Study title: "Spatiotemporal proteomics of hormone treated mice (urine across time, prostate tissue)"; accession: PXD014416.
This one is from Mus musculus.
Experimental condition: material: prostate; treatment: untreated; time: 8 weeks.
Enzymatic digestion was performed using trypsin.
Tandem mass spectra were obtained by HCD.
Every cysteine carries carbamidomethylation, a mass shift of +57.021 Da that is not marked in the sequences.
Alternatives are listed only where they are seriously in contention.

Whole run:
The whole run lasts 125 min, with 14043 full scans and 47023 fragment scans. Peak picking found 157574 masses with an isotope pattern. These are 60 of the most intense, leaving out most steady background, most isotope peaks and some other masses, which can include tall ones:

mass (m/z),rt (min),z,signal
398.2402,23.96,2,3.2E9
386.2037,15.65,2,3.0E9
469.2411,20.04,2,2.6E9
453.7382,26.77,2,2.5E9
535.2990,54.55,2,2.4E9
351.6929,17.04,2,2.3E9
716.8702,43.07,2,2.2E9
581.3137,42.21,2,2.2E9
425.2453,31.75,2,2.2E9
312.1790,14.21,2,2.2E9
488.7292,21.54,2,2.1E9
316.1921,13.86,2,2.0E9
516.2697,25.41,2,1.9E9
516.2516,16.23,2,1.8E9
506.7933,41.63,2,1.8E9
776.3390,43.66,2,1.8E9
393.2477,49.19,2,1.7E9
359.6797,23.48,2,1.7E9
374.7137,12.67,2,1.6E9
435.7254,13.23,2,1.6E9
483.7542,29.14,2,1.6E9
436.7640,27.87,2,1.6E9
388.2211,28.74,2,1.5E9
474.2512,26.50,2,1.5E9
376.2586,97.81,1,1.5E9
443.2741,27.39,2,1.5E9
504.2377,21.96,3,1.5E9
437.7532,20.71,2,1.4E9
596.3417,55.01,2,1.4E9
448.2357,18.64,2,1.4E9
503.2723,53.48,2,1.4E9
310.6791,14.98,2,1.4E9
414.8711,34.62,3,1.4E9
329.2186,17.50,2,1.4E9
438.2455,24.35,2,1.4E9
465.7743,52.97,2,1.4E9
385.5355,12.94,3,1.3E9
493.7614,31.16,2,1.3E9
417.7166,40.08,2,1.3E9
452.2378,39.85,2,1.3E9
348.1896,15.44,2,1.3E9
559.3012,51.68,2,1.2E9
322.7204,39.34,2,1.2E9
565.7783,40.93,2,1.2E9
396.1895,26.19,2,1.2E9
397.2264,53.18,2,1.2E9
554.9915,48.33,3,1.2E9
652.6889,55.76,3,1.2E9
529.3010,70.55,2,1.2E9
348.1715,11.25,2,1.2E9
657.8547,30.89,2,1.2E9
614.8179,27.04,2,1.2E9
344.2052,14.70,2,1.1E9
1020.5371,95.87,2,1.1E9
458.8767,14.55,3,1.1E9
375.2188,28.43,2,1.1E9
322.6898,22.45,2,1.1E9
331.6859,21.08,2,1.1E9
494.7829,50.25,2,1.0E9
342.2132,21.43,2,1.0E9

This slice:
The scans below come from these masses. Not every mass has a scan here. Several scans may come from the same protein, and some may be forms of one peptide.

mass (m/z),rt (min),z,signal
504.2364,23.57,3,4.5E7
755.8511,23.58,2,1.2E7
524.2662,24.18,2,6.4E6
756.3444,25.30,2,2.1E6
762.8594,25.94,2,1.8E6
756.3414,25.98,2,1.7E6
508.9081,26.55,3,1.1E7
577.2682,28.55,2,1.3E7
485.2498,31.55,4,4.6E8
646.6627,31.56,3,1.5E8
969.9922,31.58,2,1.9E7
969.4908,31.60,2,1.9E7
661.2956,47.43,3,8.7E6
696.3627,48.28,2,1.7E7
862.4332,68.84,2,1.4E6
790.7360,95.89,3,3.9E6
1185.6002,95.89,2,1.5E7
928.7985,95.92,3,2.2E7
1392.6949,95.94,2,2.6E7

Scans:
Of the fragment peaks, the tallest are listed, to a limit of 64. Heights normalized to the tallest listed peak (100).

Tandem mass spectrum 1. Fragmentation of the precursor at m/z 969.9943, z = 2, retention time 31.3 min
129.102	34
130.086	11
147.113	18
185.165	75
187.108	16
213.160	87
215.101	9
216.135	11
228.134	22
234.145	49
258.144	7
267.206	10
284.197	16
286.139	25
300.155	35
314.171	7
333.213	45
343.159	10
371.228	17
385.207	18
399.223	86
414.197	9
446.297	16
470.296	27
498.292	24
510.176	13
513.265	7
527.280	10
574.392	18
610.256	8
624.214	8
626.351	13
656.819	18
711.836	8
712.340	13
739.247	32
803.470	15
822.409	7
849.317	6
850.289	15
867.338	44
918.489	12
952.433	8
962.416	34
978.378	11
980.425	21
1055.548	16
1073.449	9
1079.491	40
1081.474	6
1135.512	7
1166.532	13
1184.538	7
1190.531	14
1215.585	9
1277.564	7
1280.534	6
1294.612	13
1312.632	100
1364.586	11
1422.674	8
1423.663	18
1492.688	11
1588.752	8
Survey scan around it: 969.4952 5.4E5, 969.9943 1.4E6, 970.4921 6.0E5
Proposed peptide: VLADVQPCHDNDKIVSK with an M+1 precursor - 0.99
What each peak is: 1312.632 y11 | 213.160 b2 | 399.223 b4 | 185.165 a2 | 234.145 y2 | 333.213 y3 | 300.155 int(LAD) | 129.102 y1-H2O | 739.247 int(PCHDND) | 470.296 a5 | 286.139 int(ADV) | 498.292 b5 | 228.134 int(VQ) | 1423.663 y12-NH3 | 656.819 y11²⁺ | 574.392 y5 | 147.113 y1 | 371.228 a4 | 187.108 int(VS) | 1055.548 y9 | 446.297 y4 | 284.197 b3 | 803.470 y7 | 1294.612 y11-H2O | 510.176 int(PCHD) | 626.351 b6 | 712.340 y12-NH3²⁺ | 918.489 y8 | 1492.688 b13 | 216.135 y2-H2O | 130.086 y1-NH3 | 1364.586 b12 | 343.159 int(DVQ) | 1215.585 y10 | 215.101 int(DV) | 414.197 int(ADVQ) | 1422.674 y12-H2O | 1588.752 b14-NH3 | 711.836 y12-H2O²⁺ | 1135.512 b10

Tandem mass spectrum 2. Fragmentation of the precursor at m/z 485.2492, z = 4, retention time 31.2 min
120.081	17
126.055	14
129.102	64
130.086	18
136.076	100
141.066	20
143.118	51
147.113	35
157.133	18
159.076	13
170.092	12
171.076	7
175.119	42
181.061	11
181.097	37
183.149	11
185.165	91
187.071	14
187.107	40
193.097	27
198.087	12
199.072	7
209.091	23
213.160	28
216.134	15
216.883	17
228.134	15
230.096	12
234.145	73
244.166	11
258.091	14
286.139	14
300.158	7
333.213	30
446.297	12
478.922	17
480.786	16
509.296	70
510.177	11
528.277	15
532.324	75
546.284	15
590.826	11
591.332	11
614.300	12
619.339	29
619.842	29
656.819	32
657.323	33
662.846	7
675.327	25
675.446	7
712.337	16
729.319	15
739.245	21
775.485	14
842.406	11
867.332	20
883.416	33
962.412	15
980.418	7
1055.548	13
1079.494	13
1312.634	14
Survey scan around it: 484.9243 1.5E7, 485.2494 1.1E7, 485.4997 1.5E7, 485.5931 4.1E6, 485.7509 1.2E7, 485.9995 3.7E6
Proposed peptide: VLADVQPCHDNDKIVSK - 0.90
What each peak is: 185.165 a2 | 234.145 y2 | 129.102 y1-H2O | 147.113 y1 | 657.323 y11²⁺ 13C | 656.819 y11²⁺ | 333.213 y3 | 213.160 b2 | 739.245 int(PCHDND) | 130.086 y1-NH3 | 712.337 y12-NH3²⁺ | 216.134 y2-H2O | 528.277 y9²⁺ | 286.139 int(ADV) | 1312.634 y11 | 1055.548 y9 | 446.297 y4 | 510.177 int(PCHD)

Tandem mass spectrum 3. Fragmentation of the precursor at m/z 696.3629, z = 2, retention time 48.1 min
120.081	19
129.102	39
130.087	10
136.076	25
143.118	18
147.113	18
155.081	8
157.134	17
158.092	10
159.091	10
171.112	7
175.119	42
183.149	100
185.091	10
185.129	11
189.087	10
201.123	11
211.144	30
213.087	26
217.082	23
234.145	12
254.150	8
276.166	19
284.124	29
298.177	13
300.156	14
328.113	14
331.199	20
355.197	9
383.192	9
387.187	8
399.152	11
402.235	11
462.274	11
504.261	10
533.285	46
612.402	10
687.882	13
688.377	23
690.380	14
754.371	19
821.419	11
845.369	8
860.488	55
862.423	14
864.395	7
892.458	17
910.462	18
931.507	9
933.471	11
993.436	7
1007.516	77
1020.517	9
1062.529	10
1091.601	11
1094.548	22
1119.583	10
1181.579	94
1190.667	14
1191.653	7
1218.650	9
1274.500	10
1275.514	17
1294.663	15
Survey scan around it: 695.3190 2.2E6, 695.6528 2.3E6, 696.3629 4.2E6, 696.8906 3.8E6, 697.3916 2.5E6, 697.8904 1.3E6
Proposed peptide: PISSPGVYELSSR - 0.99
What each peak is: 183.149 a2 | 1181.579 y11 | 1007.516 y9 | 175.119 y1 | 211.144 b2 | 136.076 imm. Y | 1094.548 y10 | 754.371 y6 | 910.462 y8 | 892.458 y8-H2O | 1294.663 y12 | 298.177 b3 | 201.123 int(IS) | 185.091 int(SP) | 504.261 y9²⁺ | 158.092 y1-NH3 | 155.081 int(PG) | 254.150 int(PGV)

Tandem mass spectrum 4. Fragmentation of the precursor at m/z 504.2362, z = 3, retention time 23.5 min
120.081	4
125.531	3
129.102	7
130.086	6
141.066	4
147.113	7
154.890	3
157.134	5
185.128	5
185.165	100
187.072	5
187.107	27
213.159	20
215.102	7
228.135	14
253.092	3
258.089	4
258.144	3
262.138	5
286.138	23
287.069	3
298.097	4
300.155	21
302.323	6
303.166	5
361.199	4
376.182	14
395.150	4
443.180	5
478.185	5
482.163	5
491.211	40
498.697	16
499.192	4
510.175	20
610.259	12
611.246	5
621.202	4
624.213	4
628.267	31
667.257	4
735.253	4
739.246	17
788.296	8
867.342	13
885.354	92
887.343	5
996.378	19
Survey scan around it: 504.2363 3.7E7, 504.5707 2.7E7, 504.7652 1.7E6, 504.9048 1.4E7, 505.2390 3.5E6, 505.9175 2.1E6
Relative to scan 2, this peptide measures about 427.28 Da lighter. Shared peaks include scan 2's b2 and y1. Moved by the same mass, divided by the ion's charge: that scan's y9 to 628.267 (y5 here), y11 to 885.354 (y7 here), y11²⁺ to 443.180 (y7²⁺ here).
Proposed peptide: VLADVQPCHDNDK - 0.99
What each peak is: 185.165 a2 | 885.354 y7 | 491.211 y4 | 628.267 y5 | 187.107 int(DV-CO) | 286.138 int(ADV) | 300.155 int(LAD) | 213.159 b2 | 510.175 int(PCHD) | 996.378 y8-NH3 | 739.246 int(PCHDND) | 498.697 y8-NH3²⁺ | 376.182 y3 | 228.135 int(VQ) | 867.342 y7-H2O | 610.259 y5-H2O | 788.296 y6 | 215.102 int(DV) | 147.113 y1 | 129.102 y1-H2O | 130.086 y1-NH3 | 482.163 int(HDND) | 443.180 y7²⁺ | 157.134 int(LA-CO) | 262.138 y2 | 187.072 int(AD) | 185.128 int(LA) | 611.246 y5-NH3 | 395.150 int(PCH) | 298.097 int(CH) | 258.089 int(PC) | 253.092 int(HD)

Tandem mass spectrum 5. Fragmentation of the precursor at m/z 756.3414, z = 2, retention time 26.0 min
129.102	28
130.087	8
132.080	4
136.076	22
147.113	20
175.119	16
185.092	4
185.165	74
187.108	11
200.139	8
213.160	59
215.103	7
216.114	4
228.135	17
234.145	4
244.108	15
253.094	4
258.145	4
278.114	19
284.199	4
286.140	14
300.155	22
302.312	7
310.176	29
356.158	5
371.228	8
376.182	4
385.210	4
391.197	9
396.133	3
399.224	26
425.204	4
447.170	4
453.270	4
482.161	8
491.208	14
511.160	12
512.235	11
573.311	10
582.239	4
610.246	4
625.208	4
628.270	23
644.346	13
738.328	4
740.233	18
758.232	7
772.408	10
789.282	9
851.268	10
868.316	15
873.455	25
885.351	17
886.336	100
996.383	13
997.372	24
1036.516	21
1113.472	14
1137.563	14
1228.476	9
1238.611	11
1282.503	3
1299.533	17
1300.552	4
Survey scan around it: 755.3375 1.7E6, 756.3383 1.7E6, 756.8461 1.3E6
Proposed peptide: VLADVQ[Deamidated]PCHDNDK - 0.35 / something else - 0.65
What each peak is: 185.165 a2 | 213.160 b2 | 129.102 y1-H2O | 399.224 b4 | 997.372 y8-NH3 | 628.270 y5 | 300.155 int(LAD) | 147.113 y1 | 1299.533 y11 | 885.351 y7 | 868.316 y7-NH3 | 491.208 y4 | 1113.472 y9 | 286.140 int(ADV) | 996.383 y8-H2O | 1228.476 y10 | 371.228 a4 | 130.087 y1-NH3 | 482.161 int(HDND) | 376.182 y3 | 284.199 b3 | 610.246 y5-H2O | 1282.503 y11-NH3

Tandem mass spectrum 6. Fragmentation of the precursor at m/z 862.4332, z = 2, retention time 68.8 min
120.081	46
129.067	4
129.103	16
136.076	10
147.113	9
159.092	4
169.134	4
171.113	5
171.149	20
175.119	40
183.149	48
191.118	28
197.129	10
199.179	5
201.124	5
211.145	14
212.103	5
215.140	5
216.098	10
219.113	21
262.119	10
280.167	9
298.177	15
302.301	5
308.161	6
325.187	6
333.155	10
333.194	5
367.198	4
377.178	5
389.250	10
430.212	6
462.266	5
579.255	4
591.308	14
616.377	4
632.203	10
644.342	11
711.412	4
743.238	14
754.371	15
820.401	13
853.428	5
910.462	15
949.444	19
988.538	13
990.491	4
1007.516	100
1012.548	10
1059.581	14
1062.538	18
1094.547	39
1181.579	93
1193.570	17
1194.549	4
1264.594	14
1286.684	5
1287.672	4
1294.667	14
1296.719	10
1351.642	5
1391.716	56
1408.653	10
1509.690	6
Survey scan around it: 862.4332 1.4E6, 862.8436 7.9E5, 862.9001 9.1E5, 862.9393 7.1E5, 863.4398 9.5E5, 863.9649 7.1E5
Against scan 3, the neutral mass is about 332.14 Da heavier. The peaks in common include scan 3's y1, y6, y8, y9, y10, y11 and y12.
Proposed peptide: AFNPISSPGVYELSSR - 0.99
What each peak is: 1007.516 y9 | 1181.579 y11 | 1391.716 y13 | 183.149 int(PI-CO) | 120.081 imm. F | 175.119 y1 | 1094.547 y10 | 191.118 a2 | 219.113 b2 | 754.371 y6 | 910.462 y8 | 298.177 int(PIS) | 591.308 y5 | 211.145 int(PI) | 1294.667 y12 | 333.155 b3 | 262.119 int(FN) | 136.076 imm. Y | 280.167 int(PIS-H2O) | 430.212 b4 | 325.187 int(NPI) | 462.266 y4 | 201.124 int(IS) | 212.103 int(NP) | 990.491 y9-NH3

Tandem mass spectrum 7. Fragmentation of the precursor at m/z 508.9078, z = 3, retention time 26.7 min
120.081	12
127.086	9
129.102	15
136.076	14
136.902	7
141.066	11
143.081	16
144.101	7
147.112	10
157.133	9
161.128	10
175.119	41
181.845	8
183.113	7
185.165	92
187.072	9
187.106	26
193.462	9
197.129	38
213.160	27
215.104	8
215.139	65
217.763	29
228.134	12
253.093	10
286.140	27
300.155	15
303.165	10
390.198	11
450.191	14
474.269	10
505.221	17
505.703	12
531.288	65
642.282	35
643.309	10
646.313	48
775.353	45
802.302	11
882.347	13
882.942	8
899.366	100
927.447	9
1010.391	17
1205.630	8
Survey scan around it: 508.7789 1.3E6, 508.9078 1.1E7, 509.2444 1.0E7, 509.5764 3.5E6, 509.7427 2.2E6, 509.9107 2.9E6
Proposed peptide: none found

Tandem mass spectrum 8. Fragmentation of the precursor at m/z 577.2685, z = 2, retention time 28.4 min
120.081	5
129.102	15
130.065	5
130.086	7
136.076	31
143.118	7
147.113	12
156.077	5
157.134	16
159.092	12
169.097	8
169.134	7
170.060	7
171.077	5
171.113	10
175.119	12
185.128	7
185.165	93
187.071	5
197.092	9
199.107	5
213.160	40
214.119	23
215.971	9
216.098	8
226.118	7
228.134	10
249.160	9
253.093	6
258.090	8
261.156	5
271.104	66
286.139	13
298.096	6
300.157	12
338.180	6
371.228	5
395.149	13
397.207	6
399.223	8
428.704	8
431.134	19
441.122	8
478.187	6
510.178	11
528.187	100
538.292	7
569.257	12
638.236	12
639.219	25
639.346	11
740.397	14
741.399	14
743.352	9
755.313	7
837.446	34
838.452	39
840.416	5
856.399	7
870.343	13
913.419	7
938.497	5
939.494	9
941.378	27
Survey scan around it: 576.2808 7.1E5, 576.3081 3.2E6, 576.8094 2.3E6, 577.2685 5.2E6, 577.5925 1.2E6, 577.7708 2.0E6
Relative to scan 4, this peptide measures about 357.16 Da lighter. Shared peaks include scan 4's b2. Shifted by that mass: that scan's y5 to 271.104 (y2 here), y6 to 431.134 (y3 here), y7 to 528.187 (y4 here).
Proposed peptide: VLADVQPCHD - 0.99
What each peak is: 528.187 y4 | 185.165 a2 | 271.104 y2 | 213.160 b2 | 941.378 y8 | 639.219 y5-NH3 | 431.134 y3 | 157.134 int(LA-CO) | 870.343 y7 | 286.139 int(ADV) | 395.149 int(PCH) | 638.236 y5-H2O | 300.157 int(LAD) | 510.178 y4-H2O | 228.134 int(VQ) | 258.090 int(PC) | 399.223 b4 | 185.128 int(LA) | 755.313 y6 | 226.118 int(QP) | 298.096 int(CH) | 253.093 y2-H2O | 371.228 a4 | 187.071 int(AD)

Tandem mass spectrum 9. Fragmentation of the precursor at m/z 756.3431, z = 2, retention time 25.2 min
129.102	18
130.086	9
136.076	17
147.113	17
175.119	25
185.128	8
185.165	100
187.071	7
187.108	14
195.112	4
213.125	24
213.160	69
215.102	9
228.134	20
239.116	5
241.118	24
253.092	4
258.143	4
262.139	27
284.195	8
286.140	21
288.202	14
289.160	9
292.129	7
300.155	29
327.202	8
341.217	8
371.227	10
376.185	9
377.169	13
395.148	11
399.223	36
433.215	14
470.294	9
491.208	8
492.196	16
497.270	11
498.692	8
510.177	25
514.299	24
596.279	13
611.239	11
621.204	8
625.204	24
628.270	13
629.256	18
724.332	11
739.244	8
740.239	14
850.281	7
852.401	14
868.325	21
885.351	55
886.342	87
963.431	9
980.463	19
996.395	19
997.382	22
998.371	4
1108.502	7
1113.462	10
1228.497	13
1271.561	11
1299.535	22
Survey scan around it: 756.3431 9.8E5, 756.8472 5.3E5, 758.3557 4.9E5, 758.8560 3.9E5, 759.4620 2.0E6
Against scan 4, this peptide measures about 0.98 Da heavier. Shared peaks include that scan's b2, y1 and y2. Shifted by that mass: that scan's y3 to 377.169, y4 to 492.196, y5 to 629.256, y7 to 886.342.
Proposed peptide: VLADVQPCHDN[Deamidated]DK - 0.95
What each peak is: 185.165 a2 | 886.342 y7 | 213.160 b2 | 399.223 b4 | 300.155 int(LAD) | 262.139 y2 | 510.177 int(PCHD) | 625.204 int(PCHDN[Deamidated]) | 997.382 y8-NH3 | 1299.535 y11 | 286.140 int(ADV) | 868.325 y7-H2O | 228.134 int(VQ) | 996.395 y8-H2O | 129.102 y1-H2O | 629.256 y5 | 147.113 y1 | 492.196 y4 | 740.239 int(PCHDN[Deamidated]D) | 187.108 int(DV-CO) | 377.169 y3 | 1228.497 y10 | 395.148 y6²⁺ | 611.239 y5-H2O | 371.227 a4 | 1113.462 y9 | 215.102 int(DV) | 130.086 y1-NH3 | 284.195 b3 | 185.128 int(LA) | 498.692 y8-H2O²⁺ | 187.071 int(AD)

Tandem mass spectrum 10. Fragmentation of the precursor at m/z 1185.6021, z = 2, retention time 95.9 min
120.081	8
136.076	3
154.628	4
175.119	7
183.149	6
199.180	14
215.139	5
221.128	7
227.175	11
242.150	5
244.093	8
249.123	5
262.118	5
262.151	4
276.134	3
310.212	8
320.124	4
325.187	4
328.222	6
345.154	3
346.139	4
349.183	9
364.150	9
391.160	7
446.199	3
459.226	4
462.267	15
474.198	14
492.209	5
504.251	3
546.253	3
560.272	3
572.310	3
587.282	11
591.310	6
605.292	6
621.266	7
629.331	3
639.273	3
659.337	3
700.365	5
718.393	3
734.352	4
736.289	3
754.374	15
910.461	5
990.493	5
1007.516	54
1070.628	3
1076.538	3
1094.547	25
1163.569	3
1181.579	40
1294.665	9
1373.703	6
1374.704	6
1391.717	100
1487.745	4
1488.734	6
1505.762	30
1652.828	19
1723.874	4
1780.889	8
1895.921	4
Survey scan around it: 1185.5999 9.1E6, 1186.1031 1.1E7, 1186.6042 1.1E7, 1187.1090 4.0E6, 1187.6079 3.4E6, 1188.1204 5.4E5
Relative to scan 6, this peptide measures about 646.34 Da heavier. The peaks in common include scan 6's y5, y6, y8, y9, y10, y11, y12 and y13. Shifted by that mass: that scan's b4 to 1076.538 (b10 here).
Proposed peptide: LITFDGAFNPISSPGVYELSSR - 0.99
What each peak is: 1391.717 y13 | 1007.516 y9 | 1181.579 y11 | 1505.762 y14 | 1094.547 y10 | 1652.828 y15 | 754.374 y6 | 462.267 y4 | 199.180 a2 | 227.175 b2 | 364.150 int(TFD) | 349.183 y3 | 1294.665 y12 | 120.081 imm. F | 1780.889 y17 | 244.093 int(DGA) | 310.212 b3-H2O | 221.128 int(TF-CO) | 175.119 y1 | 391.160 int(FDGA) | 591.310 y5 | 328.222 b3 | 1374.704 y13-H2O 13C | 1373.703 y13-H2O | 1488.734 y14-NH3 | 990.493 y9-NH3 | 249.123 int(TF) | 910.461 y8 | 215.139 int(IT) | 700.365 b7-H2O | 262.118 int(FN) | 325.187 int(NPI) | 346.139 int(TFD-H2O) | 320.124 int(FDG) | 1487.745 y14-H2O | 262.151 y2 | 1895.921 y18 | 1723.874 y16 | 1163.569 y11-H2O | 629.331 b6-H2O | 572.310 b5-H2O | 276.134 int(GAF) | 136.076 imm. Y | 546.253 int(PGVYE) | 1076.538 b10 | 659.337 int(PGVYEL)

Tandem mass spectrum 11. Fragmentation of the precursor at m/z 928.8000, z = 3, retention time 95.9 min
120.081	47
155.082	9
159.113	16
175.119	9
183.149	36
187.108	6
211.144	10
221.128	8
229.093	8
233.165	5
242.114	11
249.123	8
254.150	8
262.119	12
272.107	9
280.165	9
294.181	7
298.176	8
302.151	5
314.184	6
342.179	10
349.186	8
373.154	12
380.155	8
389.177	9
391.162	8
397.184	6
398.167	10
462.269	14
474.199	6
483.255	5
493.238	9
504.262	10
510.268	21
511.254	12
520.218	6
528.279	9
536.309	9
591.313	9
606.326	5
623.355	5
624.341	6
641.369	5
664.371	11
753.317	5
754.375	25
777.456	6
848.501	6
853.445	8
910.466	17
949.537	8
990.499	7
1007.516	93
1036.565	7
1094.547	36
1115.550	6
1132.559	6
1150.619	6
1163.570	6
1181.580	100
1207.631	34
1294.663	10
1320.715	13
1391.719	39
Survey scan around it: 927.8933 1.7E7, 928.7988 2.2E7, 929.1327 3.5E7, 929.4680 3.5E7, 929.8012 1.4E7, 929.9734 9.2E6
Relative to scan 10, this peptide measures about 414.19 Da heavier. The two peak together, so the shorter may have broken off the longer in the ion source. Recurring here: that scan's y5, y6, y8, y9, y10, y11, y12 and y13. Moved by the same mass: that scan's b2 to 641.369 (b7 here).
Proposed peptide: SVGGNLITFDGAFNPISSPGVYELSSR - 0.99
What each peak is: 1181.580 y11 | 1007.516 y9 | 120.081 imm. F | 1391.719 y13 | 183.149 int(PI-CO) | 1094.547 y10 | 754.375 y6 | 510.268 b6-H2O | 910.466 y8 | 159.113 a2 | 462.269 y4 | 262.119 int(FN) | 511.254 b6-NH3 | 242.114 int(SPG) | 211.144 int(PI) | 1294.663 y12 | 504.262 y9²⁺ | 342.179 int(GGNL) | 398.167 b5-NH3 | 155.082 int(PG) | 528.279 b6 | 280.165 int(PIS-H2O) | 591.313 y5 | 175.119 y1 | 229.093 int(GGN) | 391.162 int(FDGA) | 249.123 int(TF) | 298.176 int(PIS) | 349.186 y3 | 221.128 int(TF-CO) | 254.150 int(PGV) | 853.445 y7 | 990.499 y9-NH3 | 397.184 b5-H2O | 624.341 b7-NH3 | 1115.550 b12-NH3 | 1163.570 y11-H2O | 187.108 b2 | 1132.559 b12 | 623.355 b7-H2O | 641.369 b7

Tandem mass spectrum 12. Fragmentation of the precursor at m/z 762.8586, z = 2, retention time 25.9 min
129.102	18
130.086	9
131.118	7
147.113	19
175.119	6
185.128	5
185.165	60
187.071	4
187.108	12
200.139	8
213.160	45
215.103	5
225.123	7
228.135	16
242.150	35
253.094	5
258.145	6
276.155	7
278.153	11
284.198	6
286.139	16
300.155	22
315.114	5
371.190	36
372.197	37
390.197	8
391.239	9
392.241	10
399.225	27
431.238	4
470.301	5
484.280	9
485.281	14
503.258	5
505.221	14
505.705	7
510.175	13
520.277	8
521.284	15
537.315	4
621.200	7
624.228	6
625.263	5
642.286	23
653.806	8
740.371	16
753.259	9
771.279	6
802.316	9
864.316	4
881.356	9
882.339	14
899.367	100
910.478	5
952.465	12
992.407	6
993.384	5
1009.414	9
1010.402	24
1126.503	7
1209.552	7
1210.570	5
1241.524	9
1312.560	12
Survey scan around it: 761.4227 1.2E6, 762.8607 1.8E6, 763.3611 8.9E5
Proposed peptide: none found

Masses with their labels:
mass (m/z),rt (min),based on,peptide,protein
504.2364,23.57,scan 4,VLADVQPCHDNDK,Fcgbpl1
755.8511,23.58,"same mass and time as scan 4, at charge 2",VLADVQPCHDNDK,Fcgbpl1
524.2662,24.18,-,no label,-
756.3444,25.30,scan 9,VLADVQPCHDN[Deamidated]DK,Fcgbpl1
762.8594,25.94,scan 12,no label,-
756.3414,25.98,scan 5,VLADVQ[Deamidated]PCHDNDK (only a guess),"Fcgbpl1, if the peptide is right"
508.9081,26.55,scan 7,no label,-
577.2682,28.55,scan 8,VLADVQPCHD,Fcgbpl1
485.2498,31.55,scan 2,VLADVQPCHDNDKIVSK,Fcgbpl1
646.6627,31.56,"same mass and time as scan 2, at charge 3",VLADVQPCHDNDKIVSK,Fcgbpl1
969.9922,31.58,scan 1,VLADVQPCHDNDKIVSK with an M+1 precursor,Fcgbpl1
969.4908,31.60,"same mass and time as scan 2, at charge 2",VLADVQPCHDNDKIVSK,Fcgbpl1
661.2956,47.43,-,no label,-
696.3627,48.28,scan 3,PISSPGVYELSSR,Fcgbpl1
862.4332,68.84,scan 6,AFNPISSPGVYELSSR,Fcgbpl1
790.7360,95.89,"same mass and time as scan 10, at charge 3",LITFDGAFNPISSPGVYELSSR,Fcgbpl1
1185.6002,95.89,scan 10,LITFDGAFNPISSPGVYELSSR,Fcgbpl1
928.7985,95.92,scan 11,SVGGNLITFDGAFNPISSPGVYELSSR,Fcgbpl1
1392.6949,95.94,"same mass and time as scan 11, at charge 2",SVGGNLITFDGAFNPISSPGVYELSSR,Fcgbpl1

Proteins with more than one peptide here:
- Scans 1, 2, 3, 4, 6, 8, 9, 10 and 11: 7 peptides of Mucin-2 (Fcgbpl1, E9PVG8). These scans cover residues 2414-2440 and 2453-2469 of its 2581 residues. Scan 5 may belong here too.